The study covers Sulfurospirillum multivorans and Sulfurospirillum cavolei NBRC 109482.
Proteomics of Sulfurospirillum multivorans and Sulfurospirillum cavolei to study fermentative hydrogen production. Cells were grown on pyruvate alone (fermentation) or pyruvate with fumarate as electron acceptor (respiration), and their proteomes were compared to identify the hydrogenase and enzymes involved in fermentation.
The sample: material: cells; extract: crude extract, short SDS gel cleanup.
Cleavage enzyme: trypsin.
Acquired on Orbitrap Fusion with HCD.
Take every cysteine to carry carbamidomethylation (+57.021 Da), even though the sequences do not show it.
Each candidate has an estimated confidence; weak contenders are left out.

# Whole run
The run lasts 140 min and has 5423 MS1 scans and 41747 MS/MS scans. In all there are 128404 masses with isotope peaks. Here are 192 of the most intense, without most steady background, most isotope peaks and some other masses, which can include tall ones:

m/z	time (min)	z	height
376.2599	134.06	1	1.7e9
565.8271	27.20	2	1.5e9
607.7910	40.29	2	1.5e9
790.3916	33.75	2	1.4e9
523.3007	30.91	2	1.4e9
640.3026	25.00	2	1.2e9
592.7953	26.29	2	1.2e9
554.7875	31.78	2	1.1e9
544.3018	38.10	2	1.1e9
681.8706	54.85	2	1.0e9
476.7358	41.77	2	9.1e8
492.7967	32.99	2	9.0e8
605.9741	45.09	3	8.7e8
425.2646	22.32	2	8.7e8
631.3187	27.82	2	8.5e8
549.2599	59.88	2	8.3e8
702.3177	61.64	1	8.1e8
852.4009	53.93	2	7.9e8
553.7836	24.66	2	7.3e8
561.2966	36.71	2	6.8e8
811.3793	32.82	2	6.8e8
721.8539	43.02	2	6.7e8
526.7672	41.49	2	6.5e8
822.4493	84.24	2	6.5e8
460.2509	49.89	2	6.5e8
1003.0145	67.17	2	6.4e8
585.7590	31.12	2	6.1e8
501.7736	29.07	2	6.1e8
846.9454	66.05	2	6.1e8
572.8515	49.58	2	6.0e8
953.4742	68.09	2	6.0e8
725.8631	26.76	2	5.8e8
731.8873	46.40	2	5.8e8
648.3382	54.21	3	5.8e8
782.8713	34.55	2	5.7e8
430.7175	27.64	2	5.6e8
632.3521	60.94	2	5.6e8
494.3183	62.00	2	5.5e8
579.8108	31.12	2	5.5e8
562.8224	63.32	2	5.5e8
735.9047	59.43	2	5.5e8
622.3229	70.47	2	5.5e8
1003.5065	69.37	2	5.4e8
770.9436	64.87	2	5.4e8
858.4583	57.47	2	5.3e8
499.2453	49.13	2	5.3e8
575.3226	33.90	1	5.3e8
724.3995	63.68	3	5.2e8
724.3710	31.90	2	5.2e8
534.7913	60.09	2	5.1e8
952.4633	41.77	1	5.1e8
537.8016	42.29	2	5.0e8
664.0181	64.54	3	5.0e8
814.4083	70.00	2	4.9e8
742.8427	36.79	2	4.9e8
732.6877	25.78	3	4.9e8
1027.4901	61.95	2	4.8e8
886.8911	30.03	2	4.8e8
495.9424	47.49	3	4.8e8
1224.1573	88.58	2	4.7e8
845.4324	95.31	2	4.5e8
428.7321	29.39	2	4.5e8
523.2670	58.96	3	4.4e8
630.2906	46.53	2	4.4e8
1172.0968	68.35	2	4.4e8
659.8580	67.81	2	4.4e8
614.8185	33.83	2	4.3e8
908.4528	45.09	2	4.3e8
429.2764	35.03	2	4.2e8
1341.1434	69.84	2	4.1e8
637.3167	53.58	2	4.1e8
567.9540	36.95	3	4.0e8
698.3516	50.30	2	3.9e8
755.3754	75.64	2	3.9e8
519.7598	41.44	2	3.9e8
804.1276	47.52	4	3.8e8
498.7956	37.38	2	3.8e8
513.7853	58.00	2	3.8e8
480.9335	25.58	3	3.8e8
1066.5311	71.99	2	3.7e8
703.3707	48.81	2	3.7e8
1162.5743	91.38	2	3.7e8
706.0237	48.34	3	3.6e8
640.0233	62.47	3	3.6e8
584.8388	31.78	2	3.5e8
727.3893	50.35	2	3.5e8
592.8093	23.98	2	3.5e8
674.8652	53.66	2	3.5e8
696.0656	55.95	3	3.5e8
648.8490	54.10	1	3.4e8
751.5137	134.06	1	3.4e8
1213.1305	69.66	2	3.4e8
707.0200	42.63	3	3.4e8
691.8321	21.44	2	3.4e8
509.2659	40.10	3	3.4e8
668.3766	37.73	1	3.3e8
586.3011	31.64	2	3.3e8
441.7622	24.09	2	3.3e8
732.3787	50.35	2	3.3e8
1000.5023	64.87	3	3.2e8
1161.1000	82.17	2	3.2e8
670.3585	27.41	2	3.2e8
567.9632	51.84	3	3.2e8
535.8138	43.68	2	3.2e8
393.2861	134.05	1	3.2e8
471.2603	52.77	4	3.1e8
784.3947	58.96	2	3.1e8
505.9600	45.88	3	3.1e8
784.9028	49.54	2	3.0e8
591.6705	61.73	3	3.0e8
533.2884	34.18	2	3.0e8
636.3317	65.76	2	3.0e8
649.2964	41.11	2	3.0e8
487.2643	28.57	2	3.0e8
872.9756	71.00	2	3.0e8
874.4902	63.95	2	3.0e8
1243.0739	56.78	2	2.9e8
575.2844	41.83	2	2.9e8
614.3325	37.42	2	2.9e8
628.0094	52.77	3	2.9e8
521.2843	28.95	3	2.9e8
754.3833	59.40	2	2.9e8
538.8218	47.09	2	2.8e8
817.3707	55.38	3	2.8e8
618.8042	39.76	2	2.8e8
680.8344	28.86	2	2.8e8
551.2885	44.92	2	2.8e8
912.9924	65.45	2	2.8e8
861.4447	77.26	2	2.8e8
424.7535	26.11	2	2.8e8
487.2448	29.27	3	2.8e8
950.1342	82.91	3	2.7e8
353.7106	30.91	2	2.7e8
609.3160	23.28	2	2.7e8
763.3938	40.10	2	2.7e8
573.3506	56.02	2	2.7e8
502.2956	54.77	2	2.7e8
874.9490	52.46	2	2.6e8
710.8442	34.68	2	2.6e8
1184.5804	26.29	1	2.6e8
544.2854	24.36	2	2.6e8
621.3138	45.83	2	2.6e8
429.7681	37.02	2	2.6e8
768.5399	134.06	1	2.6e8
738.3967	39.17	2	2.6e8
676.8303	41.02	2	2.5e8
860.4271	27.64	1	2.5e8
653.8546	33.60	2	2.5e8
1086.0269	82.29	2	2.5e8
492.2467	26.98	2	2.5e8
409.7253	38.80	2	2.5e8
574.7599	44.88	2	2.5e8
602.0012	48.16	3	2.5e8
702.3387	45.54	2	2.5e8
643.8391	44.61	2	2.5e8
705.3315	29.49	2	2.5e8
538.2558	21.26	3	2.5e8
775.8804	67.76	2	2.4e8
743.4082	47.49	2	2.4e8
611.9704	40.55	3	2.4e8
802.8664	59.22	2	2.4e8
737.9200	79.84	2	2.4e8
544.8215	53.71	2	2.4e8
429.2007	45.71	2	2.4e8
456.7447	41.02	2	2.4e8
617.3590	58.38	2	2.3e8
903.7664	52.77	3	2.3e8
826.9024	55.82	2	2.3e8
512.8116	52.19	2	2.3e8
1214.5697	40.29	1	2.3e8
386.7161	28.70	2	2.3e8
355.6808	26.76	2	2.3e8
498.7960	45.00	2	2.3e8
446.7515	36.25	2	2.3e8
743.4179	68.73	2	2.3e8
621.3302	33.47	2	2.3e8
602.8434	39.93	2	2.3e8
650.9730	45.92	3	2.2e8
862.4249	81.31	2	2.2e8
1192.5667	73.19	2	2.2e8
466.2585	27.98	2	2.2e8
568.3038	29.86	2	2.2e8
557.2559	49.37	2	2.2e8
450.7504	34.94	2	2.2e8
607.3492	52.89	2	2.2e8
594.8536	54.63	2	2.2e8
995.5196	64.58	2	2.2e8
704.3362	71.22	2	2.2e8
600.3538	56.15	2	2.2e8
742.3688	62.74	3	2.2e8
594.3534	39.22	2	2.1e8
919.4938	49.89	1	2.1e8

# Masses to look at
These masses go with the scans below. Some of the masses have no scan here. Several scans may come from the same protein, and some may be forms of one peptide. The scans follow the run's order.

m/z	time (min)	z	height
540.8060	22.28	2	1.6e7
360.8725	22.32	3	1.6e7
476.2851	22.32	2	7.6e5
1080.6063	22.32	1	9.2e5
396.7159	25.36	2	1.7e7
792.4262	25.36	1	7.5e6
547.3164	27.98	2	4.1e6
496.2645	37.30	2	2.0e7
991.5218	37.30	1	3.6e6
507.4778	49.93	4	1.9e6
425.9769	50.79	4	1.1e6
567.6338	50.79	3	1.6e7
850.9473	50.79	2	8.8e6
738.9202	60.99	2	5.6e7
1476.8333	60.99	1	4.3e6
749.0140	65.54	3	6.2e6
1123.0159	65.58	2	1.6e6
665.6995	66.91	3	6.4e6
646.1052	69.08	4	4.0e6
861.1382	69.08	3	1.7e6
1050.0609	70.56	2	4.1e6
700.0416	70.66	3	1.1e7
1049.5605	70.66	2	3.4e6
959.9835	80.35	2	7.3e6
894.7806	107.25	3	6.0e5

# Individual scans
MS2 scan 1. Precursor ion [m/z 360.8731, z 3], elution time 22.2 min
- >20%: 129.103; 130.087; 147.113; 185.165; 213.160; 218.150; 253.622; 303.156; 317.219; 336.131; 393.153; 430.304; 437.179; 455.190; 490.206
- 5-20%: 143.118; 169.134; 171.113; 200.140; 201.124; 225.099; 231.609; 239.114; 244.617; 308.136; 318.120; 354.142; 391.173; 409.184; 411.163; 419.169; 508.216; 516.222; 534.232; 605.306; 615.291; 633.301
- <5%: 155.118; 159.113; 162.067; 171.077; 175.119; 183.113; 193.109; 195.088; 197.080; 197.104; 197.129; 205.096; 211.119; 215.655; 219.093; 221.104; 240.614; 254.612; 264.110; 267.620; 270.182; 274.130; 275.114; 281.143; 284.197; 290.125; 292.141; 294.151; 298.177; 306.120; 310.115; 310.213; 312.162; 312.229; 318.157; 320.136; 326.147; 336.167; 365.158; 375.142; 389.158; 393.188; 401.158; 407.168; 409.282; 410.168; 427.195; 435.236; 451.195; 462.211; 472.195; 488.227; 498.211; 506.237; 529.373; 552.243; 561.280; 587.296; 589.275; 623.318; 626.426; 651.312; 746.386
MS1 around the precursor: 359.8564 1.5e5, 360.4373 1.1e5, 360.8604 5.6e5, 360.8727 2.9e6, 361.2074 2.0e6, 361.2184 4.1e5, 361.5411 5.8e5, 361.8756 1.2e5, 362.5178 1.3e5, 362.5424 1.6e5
Best match: ESHTPVLVAK, probability 99%
Fragment ions: y1-H2O at 129.103, y1-NH3 at 130.087, VA-CO internal at 143.118, y1 at 147.113, y3++ at 159.113, PV-CO internal at 169.134, VA internal at 171.113, VL-CO internal at 185.165, SH-CO internal at 197.104, PV internal at 197.129, y2-H2O at 200.140, y2-NH3 at 201.124, HT-CO internal at 211.119, VL internal at 213.160, y4++ at 215.655, y2 at 218.150, b4-H2O++ at 219.093, HT-H2O internal at 221.104, SH internal at 225.099, HT internal at 239.114, b5-H2O++ at 267.620, LVA internal at 284.197, TPV internal at 298.177, PVL internal at 310.213, VLV internal at 312.229, y3 at 317.219, HTP-H2O internal at 318.157, a3 at 326.147, b3-H2O at 336.131, HTP internal at 336.167, b3 at 354.142, PVLV internal at 409.282, a4 at 427.195, y4 at 430.304, HTPV internal at 435.236, b4-H2O at 437.179, b4 at 455.190, y5 at 529.373, b5-H2O at 534.232, b5 at 552.243, a6 at 623.318, y6 at 626.426, b6-H2O at 633.301, b6 at 651.312, b7-H2O at 746.386

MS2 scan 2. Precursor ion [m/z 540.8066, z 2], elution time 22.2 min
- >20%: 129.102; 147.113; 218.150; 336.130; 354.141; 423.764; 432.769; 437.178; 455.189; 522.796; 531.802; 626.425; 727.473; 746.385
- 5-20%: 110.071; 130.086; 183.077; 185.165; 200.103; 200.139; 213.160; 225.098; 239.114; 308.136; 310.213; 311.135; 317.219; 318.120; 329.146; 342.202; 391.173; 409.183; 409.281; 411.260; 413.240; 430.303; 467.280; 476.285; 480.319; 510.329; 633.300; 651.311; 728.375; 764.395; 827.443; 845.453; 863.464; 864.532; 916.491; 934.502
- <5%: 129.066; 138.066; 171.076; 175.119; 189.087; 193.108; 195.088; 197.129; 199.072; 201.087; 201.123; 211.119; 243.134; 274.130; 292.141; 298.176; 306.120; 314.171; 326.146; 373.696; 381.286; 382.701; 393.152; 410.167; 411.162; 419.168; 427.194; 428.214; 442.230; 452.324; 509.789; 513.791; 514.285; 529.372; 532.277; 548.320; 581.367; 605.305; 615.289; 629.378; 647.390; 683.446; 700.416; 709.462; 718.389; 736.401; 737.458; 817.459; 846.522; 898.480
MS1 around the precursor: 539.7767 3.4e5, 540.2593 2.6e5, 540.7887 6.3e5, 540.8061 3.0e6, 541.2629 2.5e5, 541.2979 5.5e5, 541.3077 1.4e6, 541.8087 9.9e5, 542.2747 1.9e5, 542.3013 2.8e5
Same neutral mass as scan 1, in a different charge state and at about the same time. The peaks in common include scan 1's b4, b6, y1, y2, y3, y4, y5 and y6.
Best match: ESHTPVLVAK, probability 99%
Fragment ions: imm(H) at 110.071, y1-H2O at 129.102, y1-NH3 at 130.086, y1 at 147.113, VL-CO internal at 185.165, a2 at 189.087, PV internal at 197.129, b2-H2O at 199.072, y2-H2O at 200.139, y2-NH3 at 201.123, HT-CO internal at 211.119, VL internal at 213.160, y2 at 218.150, SH internal at 225.098, HT internal at 239.114, TPV internal at 298.176, PVL internal at 310.213, y3 at 317.219, a3 at 326.146, b3-H2O at 336.130, b3 at 354.141, b7-H2O++ at 373.696, b7++ at 382.701, PVLV internal at 409.281, TPVL internal at 411.260, y8-H2O++ at 423.764, a4 at 427.194, y4 at 430.303, y8++ at 432.769, b4-H2O at 437.178, b4 at 455.189, y9-H2O++ at 467.280, y9++ at 476.285, PVLVA internal at 480.319, y5 at 529.372, p-H2O++ at 531.802, y6 at 626.425, b6-H2O at 633.300, b6 at 651.311, y7-H2O at 709.462, y7 at 727.473, a7 at 736.401, b7-H2O at 746.385, b7 at 764.395, b8-H2O at 845.453, y8-H2O at 846.522, b8 at 863.464, y8 at 864.532, b9-H2O at 916.491, b9 at 934.502

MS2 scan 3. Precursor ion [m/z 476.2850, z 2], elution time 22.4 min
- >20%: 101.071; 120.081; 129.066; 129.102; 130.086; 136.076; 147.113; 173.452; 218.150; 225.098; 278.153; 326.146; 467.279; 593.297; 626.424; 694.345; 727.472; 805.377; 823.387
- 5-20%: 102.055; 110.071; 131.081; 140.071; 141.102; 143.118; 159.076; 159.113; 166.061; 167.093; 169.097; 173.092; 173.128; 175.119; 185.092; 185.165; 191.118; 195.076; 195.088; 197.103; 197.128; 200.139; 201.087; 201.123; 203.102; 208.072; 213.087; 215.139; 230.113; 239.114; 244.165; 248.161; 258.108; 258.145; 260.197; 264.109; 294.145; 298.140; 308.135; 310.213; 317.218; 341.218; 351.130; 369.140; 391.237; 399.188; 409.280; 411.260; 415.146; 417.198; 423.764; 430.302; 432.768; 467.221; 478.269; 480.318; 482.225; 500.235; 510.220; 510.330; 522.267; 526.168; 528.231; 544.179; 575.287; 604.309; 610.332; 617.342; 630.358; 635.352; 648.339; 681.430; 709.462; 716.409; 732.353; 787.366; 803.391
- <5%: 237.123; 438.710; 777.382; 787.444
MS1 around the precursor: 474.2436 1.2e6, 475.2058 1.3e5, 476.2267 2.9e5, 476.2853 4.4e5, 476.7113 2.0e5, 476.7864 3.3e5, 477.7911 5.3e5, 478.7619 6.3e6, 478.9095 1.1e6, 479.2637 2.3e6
Against scan 1, this peptide measures about 129.04 Da lighter. The two peak together, so the shorter may have broken off the longer in the ion source. Recurring here: scan 1's y1, y2, y3, y4 and y6. Shifted by that mass: that scan's b3 to 225.098 (b2 here), b4 to 326.146 (b3 here), b6 to 522.267 (b5 here).
Best match: SHTPVLVAK, probability 99%
Fragment ions: imm(H) at 110.071, y1-H2O at 129.102, y1-NH3 at 130.086, y1 at 147.113, a2 at 197.103, y2-H2O at 200.139, y2-NH3 at 201.123, y2 at 218.150, b2 at 225.098, b3-H2O at 308.135, PVL internal at 310.213, y3 at 317.218, b3 at 326.146, PVLV internal at 409.280, TPVL internal at 411.260, y8-H2O++ at 423.764, y4 at 430.302, y8++ at 432.768, p-H2O++ at 467.279, PVLVA internal at 480.318, b5 at 522.267, b6-H2O at 617.342, y6 at 626.424, b6 at 635.352, y7-H2O at 709.462, b7-H2O at 716.409, y7 at 727.472, b8-H2O at 787.444

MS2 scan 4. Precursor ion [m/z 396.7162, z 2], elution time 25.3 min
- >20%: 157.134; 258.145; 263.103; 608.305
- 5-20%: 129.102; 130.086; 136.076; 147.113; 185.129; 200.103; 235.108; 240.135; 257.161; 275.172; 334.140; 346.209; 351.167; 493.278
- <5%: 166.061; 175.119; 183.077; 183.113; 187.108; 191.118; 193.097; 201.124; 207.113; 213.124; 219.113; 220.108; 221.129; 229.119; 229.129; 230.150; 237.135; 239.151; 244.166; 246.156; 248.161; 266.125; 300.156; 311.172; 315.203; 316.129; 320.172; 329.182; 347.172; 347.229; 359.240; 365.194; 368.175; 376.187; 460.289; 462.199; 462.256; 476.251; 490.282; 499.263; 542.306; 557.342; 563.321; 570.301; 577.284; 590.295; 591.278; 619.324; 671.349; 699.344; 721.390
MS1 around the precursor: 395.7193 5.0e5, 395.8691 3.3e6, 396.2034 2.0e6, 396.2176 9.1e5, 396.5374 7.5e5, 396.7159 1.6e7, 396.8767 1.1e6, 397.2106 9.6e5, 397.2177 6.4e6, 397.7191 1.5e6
Best match: AIDFAQK, probability 99%
Fragment ions: y1-H2O at 129.102, y1-NH3 at 130.086, y1 at 147.113, a2 at 157.134, b2 at 185.129, FA-CO internal at 191.118, AQ internal at 200.103, ID-CO internal at 201.124, FA internal at 219.113, ID internal at 229.119, DF-CO internal at 235.108, y2-H2O at 257.161, y2-NH3 at 258.145, DF internal at 263.103, y2 at 275.172, b3 at 300.156, y3-NH3 at 329.182, DFA internal at 334.140, y3 at 346.209, FAQ internal at 347.172, IDF internal at 376.187, DFAQ internal at 462.199, y4-NH3 at 476.251, y4 at 493.278, y5-H2O at 590.295, y5-NH3 at 591.278, y5 at 608.305, y6 at 721.390
Probable second peptide in the scan: IRDNAEMLAR [z=3] - y1 at 175.119, y2 at 246.156, y3 at 359.240, y4 at 490.282, b4 at 499.263, b5 at 570.301, y5 at 619.324, b6 at 699.344

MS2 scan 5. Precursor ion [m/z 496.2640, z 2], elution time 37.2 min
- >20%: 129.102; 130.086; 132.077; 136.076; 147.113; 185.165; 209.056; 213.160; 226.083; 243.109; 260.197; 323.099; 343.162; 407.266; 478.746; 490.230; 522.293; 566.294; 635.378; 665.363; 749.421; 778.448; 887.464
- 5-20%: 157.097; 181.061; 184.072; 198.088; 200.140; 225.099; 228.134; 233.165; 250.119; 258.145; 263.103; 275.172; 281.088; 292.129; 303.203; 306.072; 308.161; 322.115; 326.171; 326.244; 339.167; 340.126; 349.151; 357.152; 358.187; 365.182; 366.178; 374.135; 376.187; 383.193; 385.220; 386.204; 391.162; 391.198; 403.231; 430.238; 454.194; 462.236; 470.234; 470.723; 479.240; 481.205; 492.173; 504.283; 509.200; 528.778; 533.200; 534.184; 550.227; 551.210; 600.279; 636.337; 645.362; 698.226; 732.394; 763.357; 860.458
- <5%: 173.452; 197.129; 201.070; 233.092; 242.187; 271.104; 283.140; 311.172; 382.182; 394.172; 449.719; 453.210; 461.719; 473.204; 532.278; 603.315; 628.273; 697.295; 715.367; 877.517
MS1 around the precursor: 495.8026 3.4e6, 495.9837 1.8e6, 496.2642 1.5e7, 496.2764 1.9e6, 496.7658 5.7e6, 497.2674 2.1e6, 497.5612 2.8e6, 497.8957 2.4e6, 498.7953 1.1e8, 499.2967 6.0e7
Best match: NQNIDFIK, probability 99%
Fragment ions: y1-H2O at 129.102, y1-NH3 at 130.086, y1 at 147.113, b2-H2O at 225.099, b2-NH3 at 226.083, y2-H2O at 242.187, b2 at 243.109, y2 at 260.197, b3-NH3 at 340.126, NID internal at 343.162, b3 at 357.152, IDF internal at 376.187, y3 at 407.266, y7-H2O++ at 430.238, b4-NH3 at 453.210, b4 at 470.234, NIDF internal at 490.230, y4-H2O at 504.283, y4 at 522.293, y5 at 635.378, y6-NH3 at 732.394, y6 at 749.421, y7-NH3 at 860.458
Probable second peptide in the scan: LVLVYQQK [z=2] - b2 at 213.160, y2 at 275.172, b3 at 326.244, y3 at 403.231, y4 at 566.294, y5 at 665.363, y6 at 778.448, y7 at 877.517

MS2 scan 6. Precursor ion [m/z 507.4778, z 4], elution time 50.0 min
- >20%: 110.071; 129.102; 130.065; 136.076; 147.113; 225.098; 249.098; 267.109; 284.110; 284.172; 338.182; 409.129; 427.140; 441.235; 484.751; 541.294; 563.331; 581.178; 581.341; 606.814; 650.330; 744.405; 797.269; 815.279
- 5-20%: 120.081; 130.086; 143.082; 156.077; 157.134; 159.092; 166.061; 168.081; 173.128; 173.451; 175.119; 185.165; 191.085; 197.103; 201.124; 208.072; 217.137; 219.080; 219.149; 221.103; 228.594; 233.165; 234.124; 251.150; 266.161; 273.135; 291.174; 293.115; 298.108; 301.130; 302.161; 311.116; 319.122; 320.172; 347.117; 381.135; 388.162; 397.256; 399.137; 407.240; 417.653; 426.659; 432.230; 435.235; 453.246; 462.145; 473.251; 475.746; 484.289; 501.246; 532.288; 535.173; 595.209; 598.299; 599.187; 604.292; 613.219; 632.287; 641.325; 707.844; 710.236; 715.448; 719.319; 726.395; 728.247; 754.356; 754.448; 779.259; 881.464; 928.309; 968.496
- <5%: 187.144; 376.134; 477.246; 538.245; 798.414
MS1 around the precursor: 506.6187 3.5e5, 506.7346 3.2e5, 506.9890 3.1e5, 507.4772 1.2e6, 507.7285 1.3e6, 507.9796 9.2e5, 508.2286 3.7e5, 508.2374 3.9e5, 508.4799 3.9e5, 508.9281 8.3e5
Best match: EHCWDSMLSHYPSLHK, probability 99%
Fragment ions: imm(H) at 110.071, y1-H2O at 129.102, y1-NH3 at 130.086, imm(Y) at 136.076, y1 at 147.113, imm(W) at 159.092, LS-CO internal at 173.128, SM-CO internal at 191.085, SH-CO internal at 197.103, LS internal at 201.124, SM internal at 219.080, SH internal at 225.098, b2-H2O at 249.098, LH internal at 251.150, y2-H2O at 266.161, b2 at 267.109, HY-CO internal at 273.135, y2 at 284.172, y5++ at 291.174, b4-H2O++ at 298.108, HY internal at 301.130, CW-CO internal at 319.122, LSH-H2O internal at 320.172, LSH internal at 338.182, CW internal at 347.117, SHY internal at 388.162, y3 at 397.256, b3-H2O at 409.129, b3 at 427.140, y7-H2O++ at 432.230, PSLH internal at 435.235, y7++ at 441.235, CWD internal at 462.145, y8-H2O++ at 475.746, y4 at 484.289, y8++ at 484.751, LSHY internal at 501.246, y9-H2O++ at 532.288, y9++ at 541.294, y5-H2O at 563.331, y5 at 581.341, b4-H2O at 595.209, y10-NH3++ at 598.299, y10++ at 606.814, b4 at 613.219, y11-H2O++ at 641.325, y11++ at 650.330, y12++ at 707.844, b5-H2O at 710.236, y6-H2O at 726.395, b5 at 728.247, y6 at 744.405, b6-H2O at 797.269, b6 at 815.279, y7 at 881.464, b7-H2O at 928.309, y8 at 968.496

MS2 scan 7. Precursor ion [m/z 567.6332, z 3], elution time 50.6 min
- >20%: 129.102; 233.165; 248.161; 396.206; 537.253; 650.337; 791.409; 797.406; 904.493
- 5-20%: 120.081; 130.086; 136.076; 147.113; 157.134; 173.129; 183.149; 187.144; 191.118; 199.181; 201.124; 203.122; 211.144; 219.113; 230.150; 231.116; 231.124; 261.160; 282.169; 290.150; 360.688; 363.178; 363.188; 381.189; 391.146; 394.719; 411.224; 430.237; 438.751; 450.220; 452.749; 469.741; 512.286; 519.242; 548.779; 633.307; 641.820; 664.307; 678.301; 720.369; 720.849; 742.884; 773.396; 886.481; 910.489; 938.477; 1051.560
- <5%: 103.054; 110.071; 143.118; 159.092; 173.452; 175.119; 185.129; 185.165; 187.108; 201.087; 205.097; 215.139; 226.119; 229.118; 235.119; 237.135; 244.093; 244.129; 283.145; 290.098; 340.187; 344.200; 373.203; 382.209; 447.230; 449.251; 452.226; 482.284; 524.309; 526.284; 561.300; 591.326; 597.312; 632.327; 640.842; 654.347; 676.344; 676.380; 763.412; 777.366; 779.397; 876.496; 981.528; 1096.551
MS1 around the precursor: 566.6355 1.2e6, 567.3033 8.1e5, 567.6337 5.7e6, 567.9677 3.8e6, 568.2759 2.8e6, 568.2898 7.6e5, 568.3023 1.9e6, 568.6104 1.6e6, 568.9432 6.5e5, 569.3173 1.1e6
Best match: DKHPLEAIFISSDTK, probability 99%
Fragment ions: imm(H) at 110.071, imm(F) at 120.081, y1-H2O at 129.102, y1-NH3 at 130.086, y1 at 147.113, AI-CO internal at 157.134, IS-CO internal at 173.129, PL-CO internal at 183.149, AI internal at 185.129, EA internal at 201.087, IS internal at 201.124, PL internal at 211.144, b2-H2O at 226.119, y2-H2O at 230.150, IF-CO internal at 233.165, HP internal at 235.119, b2 at 244.129, y2 at 248.161, IF internal at 261.160, SSD internal at 290.098, PLE internal at 340.187, b6++ at 360.688, b3-H2O at 363.178, y3 at 363.188, b3 at 381.189, SSDT internal at 391.146, b7++ at 396.206, PLEA internal at 411.224, y4 at 450.220, b8++ at 452.749, y5-H2O at 519.242, PLEAI internal at 524.309, b9++ at 526.284, y5 at 537.253, b5 at 591.326, y6-H2O at 632.327, y6-NH3 at 633.307, y6 at 650.337, b6 at 720.369, a7 at 763.412, b7-H2O at 773.396, y7-H2O at 779.397, b7 at 791.409, y7 at 797.406, a8 at 876.496, b8-H2O at 886.481, b8 at 904.493, y8 at 910.489, y9 at 981.528, b9 at 1051.560
Probable second peptide in the scan: FAAMWGTNNIDHVAR [z=3] - y1 at 175.119, b2 at 219.113, b3 at 290.150, y4 at 482.284, y5 at 597.312, y8 at 938.477, y10 at 1096.551

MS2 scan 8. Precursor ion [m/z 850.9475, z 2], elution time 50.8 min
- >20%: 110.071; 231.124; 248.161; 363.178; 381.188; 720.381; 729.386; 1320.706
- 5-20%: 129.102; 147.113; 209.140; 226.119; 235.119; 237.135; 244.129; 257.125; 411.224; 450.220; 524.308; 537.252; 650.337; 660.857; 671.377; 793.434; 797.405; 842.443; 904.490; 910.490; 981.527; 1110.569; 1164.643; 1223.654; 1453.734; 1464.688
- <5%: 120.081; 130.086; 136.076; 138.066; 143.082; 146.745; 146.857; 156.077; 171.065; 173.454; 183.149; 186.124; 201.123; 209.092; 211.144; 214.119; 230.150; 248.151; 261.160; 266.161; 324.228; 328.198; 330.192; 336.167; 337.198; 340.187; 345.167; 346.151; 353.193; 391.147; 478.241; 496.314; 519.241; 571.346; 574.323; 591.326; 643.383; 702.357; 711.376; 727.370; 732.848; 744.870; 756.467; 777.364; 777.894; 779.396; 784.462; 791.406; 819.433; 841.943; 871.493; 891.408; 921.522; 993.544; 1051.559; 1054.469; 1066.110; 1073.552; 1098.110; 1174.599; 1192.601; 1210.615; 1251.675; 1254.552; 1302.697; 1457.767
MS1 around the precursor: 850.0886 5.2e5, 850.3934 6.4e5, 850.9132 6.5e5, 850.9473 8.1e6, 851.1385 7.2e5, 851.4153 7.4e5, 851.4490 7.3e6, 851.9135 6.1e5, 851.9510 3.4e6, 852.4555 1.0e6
Same neutral mass as scan 7, in a different charge state and at about the same time. Recurring here: that scan's y1, y2, y4, y5, y6, y7, y8 and y9.
Best match: DKHPLEAIFISSDTK, probability 99%
Fragment ions: imm(H) at 110.071, imm(F) at 120.081, y1-H2O at 129.102, y1-NH3 at 130.086, y1 at 147.113, PL-CO internal at 183.149, IS internal at 201.123, PL internal at 211.144, b2-H2O at 226.119, y2-H2O at 230.150, HP internal at 235.119, b2 at 244.129, y2 at 248.161, IF internal at 261.160, KH internal at 266.161, PLE internal at 340.187, a3 at 353.193, b3-H2O at 363.178, b3 at 381.188, SSDT internal at 391.147, PLEA internal at 411.224, y4 at 450.220, b4 at 478.241, y5-H2O at 519.241, PLEAI internal at 524.308, y5 at 537.252, b5 at 591.326, y6 at 650.337, y12++ at 660.857, PLEAIF internal at 671.377, b6-H2O at 702.357, b13++ at 727.370, y13++ at 729.386, b14++ at 777.894, y7-H2O at 779.396, b7 at 791.406, y14++ at 793.434, y7 at 797.405, p-H2O++ at 841.943, p-H2O++ 13C at 842.443, b8 at 904.490, y8 at 910.490, y9 at 981.527, b9 at 1051.559, y10 at 1110.569, b10 at 1164.643, y11 at 1223.654, b11 at 1251.675, y12-H2O at 1302.697, y12 at 1320.706, b13 at 1453.734, y13 at 1457.767

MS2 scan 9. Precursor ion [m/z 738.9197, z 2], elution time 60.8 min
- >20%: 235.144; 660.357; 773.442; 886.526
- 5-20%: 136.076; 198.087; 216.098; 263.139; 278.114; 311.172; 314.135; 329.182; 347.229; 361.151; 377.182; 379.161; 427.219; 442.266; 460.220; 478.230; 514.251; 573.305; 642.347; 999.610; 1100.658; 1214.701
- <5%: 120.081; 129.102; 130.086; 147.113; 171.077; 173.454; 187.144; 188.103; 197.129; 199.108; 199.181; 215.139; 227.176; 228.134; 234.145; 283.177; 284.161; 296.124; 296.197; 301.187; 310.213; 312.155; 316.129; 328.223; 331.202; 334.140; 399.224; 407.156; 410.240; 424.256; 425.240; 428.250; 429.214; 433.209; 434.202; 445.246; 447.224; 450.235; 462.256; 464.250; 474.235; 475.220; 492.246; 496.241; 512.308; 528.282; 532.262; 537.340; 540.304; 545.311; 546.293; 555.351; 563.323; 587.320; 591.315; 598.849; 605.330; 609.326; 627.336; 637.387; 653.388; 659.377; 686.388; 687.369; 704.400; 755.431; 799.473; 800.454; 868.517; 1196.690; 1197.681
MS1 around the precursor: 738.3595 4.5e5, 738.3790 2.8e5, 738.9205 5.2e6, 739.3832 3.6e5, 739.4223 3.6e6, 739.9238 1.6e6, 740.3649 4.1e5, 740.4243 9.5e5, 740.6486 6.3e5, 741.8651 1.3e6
Best match: VYNTILIPTDLSK, probability 99%
Fragment ions: y1-H2O at 129.102, y1-NH3 at 130.086, imm(Y) at 136.076, y1 at 147.113, TI-CO internal at 187.144, NT-CO internal at 188.103, TI-H2O internal at 197.129, NT-H2O internal at 198.087, PT internal at 199.108, IL-CO internal at 199.181, TI internal at 215.139, NT internal at 216.098, IL internal at 227.176, y2 at 234.145, a2 at 235.144, b2 at 263.139, YN internal at 278.114, PTD-H2O internal at 296.124, TIL-H2O internal at 310.213, NTI-H2O internal at 311.172, PTD internal at 314.135, TIL internal at 328.223, NTI internal at 329.182, y3 at 347.229, YNT-H2O internal at 361.151, b3 at 377.182, YNT internal at 379.161, IPTD internal at 427.219, NTIL internal at 442.266, a4 at 450.235, b4-H2O at 460.220, y4 at 462.256, b4 at 478.230, YNTI internal at 492.246, PTDLS internal at 514.251, a5 at 563.323, b5-H2O at 573.305, b5 at 591.315, y11-H2O++ at 598.849, y6-H2O at 642.347, y6 at 660.357, b6-H2O at 686.388, b6-NH3 at 687.369, b6 at 704.400, y7-H2O at 755.431, y7 at 773.442, b7-H2O at 799.473, b7-NH3 at 800.454, y8-H2O at 868.517, y8 at 886.526, y9 at 999.610, y10 at 1100.658, y11-H2O at 1196.690, y11-NH3 at 1197.681, y11 at 1214.701

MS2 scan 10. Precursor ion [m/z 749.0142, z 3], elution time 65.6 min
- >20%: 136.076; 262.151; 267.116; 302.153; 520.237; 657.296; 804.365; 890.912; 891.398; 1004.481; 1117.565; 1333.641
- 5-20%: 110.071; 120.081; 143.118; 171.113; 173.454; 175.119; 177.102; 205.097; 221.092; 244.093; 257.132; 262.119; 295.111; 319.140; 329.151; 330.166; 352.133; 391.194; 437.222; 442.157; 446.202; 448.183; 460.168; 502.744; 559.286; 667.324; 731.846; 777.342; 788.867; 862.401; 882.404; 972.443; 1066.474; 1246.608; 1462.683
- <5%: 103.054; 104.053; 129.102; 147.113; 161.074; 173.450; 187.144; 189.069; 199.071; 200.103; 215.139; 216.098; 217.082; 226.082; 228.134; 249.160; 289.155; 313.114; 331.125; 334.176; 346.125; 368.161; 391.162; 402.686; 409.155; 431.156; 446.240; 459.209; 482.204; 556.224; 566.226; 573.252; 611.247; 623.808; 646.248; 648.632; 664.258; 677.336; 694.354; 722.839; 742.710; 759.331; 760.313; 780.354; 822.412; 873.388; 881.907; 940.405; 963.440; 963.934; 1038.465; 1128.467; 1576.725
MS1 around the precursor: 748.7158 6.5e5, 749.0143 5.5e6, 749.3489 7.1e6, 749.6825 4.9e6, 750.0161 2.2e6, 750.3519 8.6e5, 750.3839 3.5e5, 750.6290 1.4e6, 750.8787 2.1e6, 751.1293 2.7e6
Best match: LGMYGFNESEIISFHEESR, probability 99%
Fragment ions: imm(M) at 104.053, imm(H) at 110.071, imm(F) at 120.081, imm(Y) at 136.076, a2 at 143.118, GM-CO internal at 161.074, b2 at 171.113, y1 at 175.119, GF-CO internal at 177.102, GM internal at 189.069, ES-H2O internal at 199.071, GF internal at 205.097, NE-CO internal at 216.098, ES internal at 217.082, YG internal at 221.092, NE-H2O internal at 226.082, NE internal at 244.093, FN internal at 262.119, y2 at 262.151, MY-CO internal at 267.116, MY internal at 295.111, b3 at 302.153, NES-H2O internal at 313.114, GFN internal at 319.140, y5++ at 329.151, SEI internal at 330.166, NES internal at 331.125, ESE internal at 346.125, GMY internal at 352.133, YGF internal at 368.161, FNE internal at 391.162, y3 at 391.194, y6++ at 402.686, GMYG internal at 409.155, y7++ at 446.202, GFNE internal at 448.183, ESEI internal at 459.209, NESE internal at 460.168, YGFN internal at 482.204, y8++ at 502.744, y4 at 520.237, y9++ at 559.286, y10++ at 623.808, y16+++ at 648.632, y5 at 657.296, y11++ at 667.324, y12-H2O++ at 722.839, y12++ at 731.846, y13-NH3++ at 780.354, y13++ at 788.867, y6 at 804.365, y14++ at 862.401, y7-H2O at 873.388, y15-H2O++ at 881.907, y15-NH3++ at 882.404, y15++ at 890.912, y7 at 891.398, y16-H2O++ at 963.440, y16-NH3++ at 963.934, y16++ at 972.443, y8 at 1004.481, y18++ at 1066.474, y9 at 1117.565, b10 at 1128.467, y10 at 1246.608, y11 at 1333.641, y12 at 1462.683, y13 at 1576.725

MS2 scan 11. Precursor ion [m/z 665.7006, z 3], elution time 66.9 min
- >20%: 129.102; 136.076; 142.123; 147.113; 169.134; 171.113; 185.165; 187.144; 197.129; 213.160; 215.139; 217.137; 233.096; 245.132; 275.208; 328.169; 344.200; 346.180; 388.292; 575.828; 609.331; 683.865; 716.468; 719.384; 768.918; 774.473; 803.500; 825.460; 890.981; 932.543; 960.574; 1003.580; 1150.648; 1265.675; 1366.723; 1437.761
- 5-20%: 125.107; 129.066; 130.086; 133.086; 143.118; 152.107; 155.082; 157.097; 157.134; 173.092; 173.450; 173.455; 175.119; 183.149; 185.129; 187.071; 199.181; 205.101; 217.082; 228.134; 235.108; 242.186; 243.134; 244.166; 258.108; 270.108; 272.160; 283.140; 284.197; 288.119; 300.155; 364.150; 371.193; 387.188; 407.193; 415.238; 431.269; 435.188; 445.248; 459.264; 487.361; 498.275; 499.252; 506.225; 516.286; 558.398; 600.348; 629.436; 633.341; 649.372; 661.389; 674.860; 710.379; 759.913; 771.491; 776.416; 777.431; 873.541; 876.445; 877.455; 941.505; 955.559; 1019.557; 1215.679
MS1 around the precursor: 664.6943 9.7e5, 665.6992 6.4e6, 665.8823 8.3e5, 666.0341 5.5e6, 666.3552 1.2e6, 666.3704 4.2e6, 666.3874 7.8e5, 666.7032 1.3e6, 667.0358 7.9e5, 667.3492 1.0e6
Best match: LTMLVATDFAESSAAVLKK, probability 99%
Fragment ions: y1-H2O at 129.102, y1-NH3 at 130.086, VA-CO internal at 143.118, y1 at 147.113, AT-H2O internal at 155.082, VA internal at 171.113, AT internal at 173.092, LV-CO internal at 185.165, a2 at 187.144, b2-H2O at 197.129, TM-CO internal at 205.101, LV internal at 213.160, b2 at 215.139, TD internal at 217.082, ML-CO internal at 217.137, TM internal at 233.096, LK internal at 242.186, ML internal at 245.132, ATD-H2O internal at 270.108, VAT internal at 272.160, y2 at 275.208, LVA internal at 284.197, ATD internal at 288.119, b3-H2O at 328.169, MLV internal at 344.200, b3 at 346.180, TDF internal at 364.150, VATD internal at 387.188, y3 at 388.292, MLVA internal at 415.238, a4 at 431.269, ATDF internal at 435.188, TMLV internal at 445.248, b4 at 459.264, y4 at 487.361, y5 at 558.398, y11++ at 575.828, y6 at 629.436, y12++ at 633.341, y13-H2O++ at 674.860, y13++ at 683.865, y14-H2O++ at 710.379, y7 at 716.468, y14++ at 719.384, y15-H2O++ at 759.913, y15++ at 768.918, y8 at 803.500, y16++ at 825.460, y17++ at 890.981, y9 at 932.543, y18++ at 941.505, y10 at 1003.580, y11 at 1150.648, y12 at 1265.675, y13 at 1366.723, y14 at 1437.761

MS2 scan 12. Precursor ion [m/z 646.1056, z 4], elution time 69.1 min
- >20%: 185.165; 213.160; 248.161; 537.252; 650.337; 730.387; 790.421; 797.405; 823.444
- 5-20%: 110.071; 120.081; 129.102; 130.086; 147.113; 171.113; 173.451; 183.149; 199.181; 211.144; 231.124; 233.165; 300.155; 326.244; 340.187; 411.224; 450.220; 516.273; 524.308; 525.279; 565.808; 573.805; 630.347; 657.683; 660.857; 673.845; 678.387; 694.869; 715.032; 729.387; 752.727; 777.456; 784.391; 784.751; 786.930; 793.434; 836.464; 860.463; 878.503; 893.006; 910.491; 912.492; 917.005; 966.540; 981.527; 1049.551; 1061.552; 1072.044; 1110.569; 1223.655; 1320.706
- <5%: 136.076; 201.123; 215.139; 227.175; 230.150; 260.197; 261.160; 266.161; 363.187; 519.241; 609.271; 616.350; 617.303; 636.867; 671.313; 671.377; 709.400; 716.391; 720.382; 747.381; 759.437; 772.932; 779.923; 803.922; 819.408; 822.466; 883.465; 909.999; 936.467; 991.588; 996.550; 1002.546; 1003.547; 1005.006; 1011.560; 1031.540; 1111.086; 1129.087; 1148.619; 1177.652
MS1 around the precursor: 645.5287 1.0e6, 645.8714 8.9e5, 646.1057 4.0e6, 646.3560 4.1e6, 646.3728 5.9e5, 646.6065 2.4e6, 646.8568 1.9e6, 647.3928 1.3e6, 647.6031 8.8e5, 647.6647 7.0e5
Against scan 8, this peptide measures about 880.51 Da heavier. Recurring here: scan 8's y8, y9, y10, y11, y12, y12++, y13++ and y14++.
Best match: IVLIGDNRDKHPLEAIFISSDTK, probability 99%
Fragment ions: imm(H) at 110.071, imm(F) at 120.081, y1-H2O at 129.102, y1-NH3 at 130.086, y1 at 147.113, IG internal at 171.113, PL-CO internal at 183.149, a2 at 185.165, LI-CO internal at 199.181, IS internal at 201.123, PL internal at 211.144, b2 at 213.160, LI internal at 227.175, y2-H2O at 230.150, IF-CO internal at 233.165, y2 at 248.161, IF internal at 261.160, KH internal at 266.161, b3 at 326.244, PLE internal at 340.187, y3 at 363.187, PLEA internal at 411.224, y4 at 450.220, y5-H2O at 519.241, PLEAI internal at 524.308, y5 at 537.252, y6 at 650.337, y17+++ at 657.683, y12++ at 660.857, PLEAIF internal at 671.377, y19+++ at 715.032, y13-H2O++ at 720.382, y13++ at 729.387, y20+++ at 752.727, y21+++ at 790.421, y14++ at 793.434, y7 at 797.405, y22+++ at 823.444, b15++ at 836.464, b16++ at 893.006, y8 at 910.491, b17++ at 966.540, y9 at 981.527, b9 at 996.550, y19++ at 1072.044, y10 at 1110.569, y11 at 1223.655, y12 at 1320.706

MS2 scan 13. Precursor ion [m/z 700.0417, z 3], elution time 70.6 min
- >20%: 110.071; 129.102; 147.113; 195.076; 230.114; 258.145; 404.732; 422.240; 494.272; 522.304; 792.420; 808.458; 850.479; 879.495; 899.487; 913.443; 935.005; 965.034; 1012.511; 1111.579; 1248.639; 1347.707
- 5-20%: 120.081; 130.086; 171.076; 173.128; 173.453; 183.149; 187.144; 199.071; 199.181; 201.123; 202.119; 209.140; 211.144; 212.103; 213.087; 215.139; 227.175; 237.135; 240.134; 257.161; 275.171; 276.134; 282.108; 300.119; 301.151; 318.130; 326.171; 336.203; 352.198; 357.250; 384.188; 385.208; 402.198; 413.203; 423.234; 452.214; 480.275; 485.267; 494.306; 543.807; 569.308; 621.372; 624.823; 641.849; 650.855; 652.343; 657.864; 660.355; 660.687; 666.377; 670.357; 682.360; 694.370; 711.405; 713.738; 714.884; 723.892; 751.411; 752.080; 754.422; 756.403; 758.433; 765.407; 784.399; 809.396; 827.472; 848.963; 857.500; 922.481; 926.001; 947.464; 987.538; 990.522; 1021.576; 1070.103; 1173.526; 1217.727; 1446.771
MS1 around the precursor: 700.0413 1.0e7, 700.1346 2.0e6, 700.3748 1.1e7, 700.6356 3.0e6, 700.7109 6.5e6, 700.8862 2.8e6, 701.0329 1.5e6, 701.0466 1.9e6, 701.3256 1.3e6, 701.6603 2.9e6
Best match: TQATLHVVHVVENTFFQK, probability 99%
Fragment ions: imm(H) at 110.071, imm(F) at 120.081, y1-H2O at 129.102, y1-NH3 at 130.086, y1 at 147.113, TL-CO internal at 187.144, a2 at 202.119, HV-CO internal at 209.140, b2-H2O at 212.103, b2-NH3 at 213.087, TL internal at 215.139, b2 at 230.114, HV internal at 237.135, y2-H2O at 257.161, y2-NH3 at 258.145, y2 at 275.171, FQ internal at 276.134, b3 at 301.151, HVV internal at 336.203, TLH internal at 352.198, b4-H2O at 384.188, b4 at 402.198, y3 at 422.240, ATLH internal at 423.234, b9-H2O++ at 485.267, b9++ at 494.272, b10++ at 543.807, y4 at 569.308, y10++ at 624.823, b6 at 652.343, b12++ at 657.864, y5 at 670.357, p-NH3+++ at 694.370, b13++ at 714.884, y12++ at 723.892, b7 at 751.411, b14-H2O++ at 756.403, b14++ at 765.407, y6 at 784.399, y13++ at 792.420, y14++ at 848.963, b8 at 850.479, y15++ at 899.487, y7 at 913.443, y16-H2O++ at 926.001, y16++ at 935.005, b9 at 987.538, y17-NH3++ at 990.522, y8 at 1012.511, y9 at 1111.579, y10 at 1248.639, y11 at 1347.707, y12 at 1446.771

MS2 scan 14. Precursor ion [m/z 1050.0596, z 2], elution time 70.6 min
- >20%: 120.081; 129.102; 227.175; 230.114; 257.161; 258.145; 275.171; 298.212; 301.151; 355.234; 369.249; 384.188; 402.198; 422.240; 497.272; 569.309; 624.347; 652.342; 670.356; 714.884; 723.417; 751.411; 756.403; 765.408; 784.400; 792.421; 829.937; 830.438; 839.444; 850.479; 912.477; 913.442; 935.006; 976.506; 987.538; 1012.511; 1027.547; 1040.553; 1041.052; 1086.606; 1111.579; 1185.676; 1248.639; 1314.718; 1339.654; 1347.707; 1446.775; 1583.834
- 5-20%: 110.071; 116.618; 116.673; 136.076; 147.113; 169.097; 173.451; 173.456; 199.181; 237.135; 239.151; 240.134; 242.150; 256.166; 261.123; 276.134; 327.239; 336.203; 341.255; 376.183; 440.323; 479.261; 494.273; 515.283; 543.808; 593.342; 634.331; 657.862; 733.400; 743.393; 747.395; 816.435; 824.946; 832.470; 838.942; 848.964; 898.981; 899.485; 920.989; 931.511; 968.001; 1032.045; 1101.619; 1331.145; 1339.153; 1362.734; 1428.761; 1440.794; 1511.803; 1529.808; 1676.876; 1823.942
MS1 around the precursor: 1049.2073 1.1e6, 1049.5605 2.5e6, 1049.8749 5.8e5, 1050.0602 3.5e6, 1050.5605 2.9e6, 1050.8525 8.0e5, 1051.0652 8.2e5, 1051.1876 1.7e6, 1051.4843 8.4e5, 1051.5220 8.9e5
Best match: TQATLHVVHVVENTFFQK isolated at M+1, probability 99%
Fragment ions: imm(H) at 110.071, imm(F) at 120.081, y1-H2O at 129.102, y1 at 147.113, b2 at 230.114, HV internal at 237.135, y2-H2O at 257.161, y2-NH3 at 258.145, y2 at 275.171, FQ internal at 276.134, b3 at 301.151, HVV internal at 336.203, b4-H2O at 384.188, b4 at 402.198, y3 at 422.240, b9++ at 494.273, b5-H2O at 497.272, b5 at 515.283, b10++ at 543.808, y4 at 569.309, b11++ at 593.342, a6 at 624.347, b6-H2O at 634.331, b6 at 652.342, b12++ at 657.862, y5 at 670.356, b13++ at 714.884, a7 at 723.417, b7-H2O at 733.400, b7 at 751.411, b14-H2O++ at 756.403, b14++ at 765.408, y6 at 784.400, y13++ at 792.421, b15-H2O++ at 829.937, b15-H2O++ 13C at 830.438, b8-H2O at 832.470, b15++ at 838.942, b15++ 13C at 839.444, y14++ at 848.964, b8 at 850.479, y15++ at 899.485, b16++ at 912.477, y7 at 913.442, y16++ at 935.006, b17-NH3++ at 968.001, b17++ at 976.506, b9 at 987.538, y8 at 1012.511, p-H2O++ at 1040.553, p-NH3++ at 1041.052, b10 at 1086.606, y9 at 1111.579, b11 at 1185.676, y10 at 1248.639, b12 at 1314.718, y11 at 1347.707, b13 at 1428.761, y12 at 1446.775, b14-H2O at 1511.803, b14 at 1529.808, y13 at 1583.834, b15 at 1676.876, b16 at 1823.942

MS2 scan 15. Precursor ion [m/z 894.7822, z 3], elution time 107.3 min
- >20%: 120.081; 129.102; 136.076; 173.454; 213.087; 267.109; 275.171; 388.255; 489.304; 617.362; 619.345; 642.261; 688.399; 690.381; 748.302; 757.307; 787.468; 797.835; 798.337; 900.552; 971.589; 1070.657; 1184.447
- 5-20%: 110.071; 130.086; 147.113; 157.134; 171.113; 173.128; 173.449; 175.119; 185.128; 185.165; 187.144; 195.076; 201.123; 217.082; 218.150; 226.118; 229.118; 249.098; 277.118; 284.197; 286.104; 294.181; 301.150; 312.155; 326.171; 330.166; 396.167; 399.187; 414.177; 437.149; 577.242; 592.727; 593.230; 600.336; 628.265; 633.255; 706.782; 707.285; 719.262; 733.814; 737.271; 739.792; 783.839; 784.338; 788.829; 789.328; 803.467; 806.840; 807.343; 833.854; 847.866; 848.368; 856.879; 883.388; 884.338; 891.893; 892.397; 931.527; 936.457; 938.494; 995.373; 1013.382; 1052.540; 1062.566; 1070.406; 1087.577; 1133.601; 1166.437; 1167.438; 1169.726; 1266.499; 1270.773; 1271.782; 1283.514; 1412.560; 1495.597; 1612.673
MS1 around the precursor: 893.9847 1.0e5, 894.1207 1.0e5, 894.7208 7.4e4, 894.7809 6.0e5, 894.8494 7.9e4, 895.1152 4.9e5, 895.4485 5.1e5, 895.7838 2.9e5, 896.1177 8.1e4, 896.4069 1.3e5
Best match: EHFYCFEGNVETVVAIVAQTIGAK, probability 99%
Fragment ions: imm(H) at 110.071, imm(F) at 120.081, y1-H2O at 129.102, y1-NH3 at 130.086, imm(Y) at 136.076, y1 at 147.113, AI-CO internal at 157.134, VA internal at 171.113, AI internal at 185.128, y2-NH3 at 201.123, y2 at 218.150, VE internal at 229.118, b2-H2O at 249.098, b2 at 267.109, y3 at 275.171, FE internal at 277.118, VAI internal at 284.197, AQT internal at 301.150, VET-H2O internal at 312.155, VET internal at 330.166, y4 at 388.255, b3-H2O at 396.167, b3 at 414.177, CFE internal at 437.149, y5 at 489.304, b4 at 577.242, b9++ at 592.727, b9++ 13C at 593.230, y6-NH3 at 600.336, y6 at 617.362, b10-H2O++ at 633.255, b10++ at 642.261, y7 at 688.399, b11++ at 706.782, b11++ 13C at 707.285, b5-H2O at 719.262, b5 at 737.271, b12-H2O++ at 748.302, b12++ at 757.307, y8 at 787.468, b13-H2O++ at 797.835, b13-H2O++ 13C at 798.337, b13++ at 806.840, b13++ 13C at 807.343, b14-NH3++ at 847.866, b14-NH3++ 13C at 848.368, b15-NH3++ at 883.388, b6 at 884.338, b15++ at 891.893, b15++ 13C at 892.397, y9 at 900.552, y10 at 971.589, b7-H2O at 995.373, b7 at 1013.382, b8 at 1070.406, y11 at 1070.657, b9-H2O at 1166.437, b9-H2O 13C at 1167.438, y12 at 1169.726, b9 at 1184.447, b10-NH3 at 1266.499, y13 at 1270.773, y13 13C at 1271.782, b10 at 1283.514, b11 at 1412.560, b12-H2O at 1495.597, b13 at 1612.673

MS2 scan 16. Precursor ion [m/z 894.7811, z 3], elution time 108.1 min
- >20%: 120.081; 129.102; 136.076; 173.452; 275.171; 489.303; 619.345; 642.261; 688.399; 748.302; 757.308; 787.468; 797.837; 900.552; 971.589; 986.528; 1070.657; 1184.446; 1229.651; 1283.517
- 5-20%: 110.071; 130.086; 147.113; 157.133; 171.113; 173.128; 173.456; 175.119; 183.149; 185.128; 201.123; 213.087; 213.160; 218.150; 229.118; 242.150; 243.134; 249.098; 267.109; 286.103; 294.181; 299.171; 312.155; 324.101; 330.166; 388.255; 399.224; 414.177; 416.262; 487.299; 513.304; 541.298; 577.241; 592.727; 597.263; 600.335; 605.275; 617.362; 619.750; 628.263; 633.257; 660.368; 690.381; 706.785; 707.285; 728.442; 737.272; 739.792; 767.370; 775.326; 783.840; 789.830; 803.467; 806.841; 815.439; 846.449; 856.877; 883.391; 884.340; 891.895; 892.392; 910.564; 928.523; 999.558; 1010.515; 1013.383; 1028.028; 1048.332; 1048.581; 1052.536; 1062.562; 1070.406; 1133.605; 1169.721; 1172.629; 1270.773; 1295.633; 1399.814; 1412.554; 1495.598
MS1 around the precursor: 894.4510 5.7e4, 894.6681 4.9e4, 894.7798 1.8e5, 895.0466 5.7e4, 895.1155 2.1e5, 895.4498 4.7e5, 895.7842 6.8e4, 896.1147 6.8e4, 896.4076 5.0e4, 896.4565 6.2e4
The same precursor as scan 15. Shared peaks include that scan's y6, y7, y8, y9, y10, y11, y12 and y13.
Best match: EHFYCFEGNVETVVAIVAQTIGAK, probability 99%
Fragment ions: imm(H) at 110.071, imm(F) at 120.081, y1-H2O at 129.102, y1-NH3 at 130.086, imm(Y) at 136.076, y1 at 147.113, AI-CO internal at 157.133, VA internal at 171.113, AI internal at 185.128, y2-NH3 at 201.123, IV internal at 213.160, y2 at 218.150, VE internal at 229.118, IGA internal at 242.150, b2-H2O at 249.098, b2 at 267.109, y3 at 275.171, VAQ internal at 299.171, VET-H2O internal at 312.155, YC internal at 324.101, VET internal at 330.166, y4 at 388.255, b3 at 414.177, y5 at 489.303, b4 at 577.241, b9++ at 592.727, y6-NH3 at 600.335, y6 at 617.362, b10-H2O++ at 633.257, b10++ at 642.261, y7 at 688.399, b11++ at 706.785, b11++ 13C at 707.285, b5 at 737.272, b12-H2O++ at 748.302, b12++ at 757.308, y8 at 787.468, b13-H2O++ at 797.837, b13++ at 806.841, b6 at 884.340, b15++ at 891.895, b15++ 13C at 892.392, y9 at 900.552, y10 at 971.589, b7 at 1013.383, b8 at 1070.406, y11 at 1070.657, y12 at 1169.721, b9 at 1184.446, y13 at 1270.773, b10 at 1283.517, y14 at 1399.814, b11 at 1412.554, b12-H2O at 1495.598

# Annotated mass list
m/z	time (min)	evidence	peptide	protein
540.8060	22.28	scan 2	ESHTPVLVAK	USP-like domain-containing protein (A0AA86AQV5)
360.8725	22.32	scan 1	ESHTPVLVAK	USP-like domain-containing protein (A0AA86AQV5)
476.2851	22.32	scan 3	SHTPVLVAK	USP-like domain-containing protein (A0AA86AQV5)
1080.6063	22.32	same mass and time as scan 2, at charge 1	ESHTPVLVAK	USP-like domain-containing protein (A0AA86AQV5)
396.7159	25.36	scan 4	AIDFAQK	USP-like domain-containing protein (A0AA86AQV5)
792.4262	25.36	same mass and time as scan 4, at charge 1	AIDFAQK	USP-like domain-containing protein (A0AA86AQV5)
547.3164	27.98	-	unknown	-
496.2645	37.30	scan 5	NQNIDFIK	USP-like domain-containing protein (A0AA86AQV5)
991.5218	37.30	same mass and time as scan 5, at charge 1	NQNIDFIK	USP-like domain-containing protein (A0AA86AQV5)
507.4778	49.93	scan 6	EHCWDSMLSHYPSLHK	USP-like domain-containing protein (A0AA86AQV5)
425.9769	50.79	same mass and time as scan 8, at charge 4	DKHPLEAIFISSDTK	USP-like domain-containing protein (A0AA86AQV5)
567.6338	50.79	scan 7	DKHPLEAIFISSDTK	USP-like domain-containing protein (A0AA86AQV5)
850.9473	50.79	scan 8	DKHPLEAIFISSDTK	USP-like domain-containing protein (A0AA86AQV5)
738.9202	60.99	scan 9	VYNTILIPTDLSK	USP-like domain-containing protein (A0AA86AQV5)
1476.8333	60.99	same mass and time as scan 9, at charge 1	VYNTILIPTDLSK	USP-like domain-containing protein (A0AA86AQV5)
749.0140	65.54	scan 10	LGMYGFNESEIISFHEESR	USP-like domain-containing protein (A0AA86AQV5)
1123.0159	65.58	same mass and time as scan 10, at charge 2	LGMYGFNESEIISFHEESR	USP-like domain-containing protein (A0AA86AQV5)
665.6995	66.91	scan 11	LTMLVATDFAESSAAVLKK	USP-like domain-containing protein (A0AA86AQV5)
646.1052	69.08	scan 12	IVLIGDNRDKHPLEAIFISSDTK	USP-like domain-containing protein (A0AA86AQV5)
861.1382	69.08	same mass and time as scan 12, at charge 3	IVLIGDNRDKHPLEAIFISSDTK	USP-like domain-containing protein (A0AA86AQV5)
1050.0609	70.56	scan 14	TQATLHVVHVVENTFFQK isolated at M+1	USP-like domain-containing protein (A0AA86AQV5)
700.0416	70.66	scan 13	TQATLHVVHVVENTFFQK	USP-like domain-containing protein (A0AA86AQV5)
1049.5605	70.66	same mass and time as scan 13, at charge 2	TQATLHVVHVVENTFFQK	USP-like domain-containing protein (A0AA86AQV5)
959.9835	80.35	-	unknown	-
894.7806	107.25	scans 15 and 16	EHFYCFEGNVETVVAIVAQTIGAK	USP-like domain-containing protein (A0AA86AQV5)

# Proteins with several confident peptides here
- Scans 1, 2, 3, 4, 5, 6, 7, 8, 9, 10, 11, 12, 13, 14, 15 and 16: 12 peptides of USP-like domain-containing protein (SMUL_2828, A0AA86AQV5). These scans cover residues 4-118, 123-132, 138-150 and 182-200 of its 278 residues.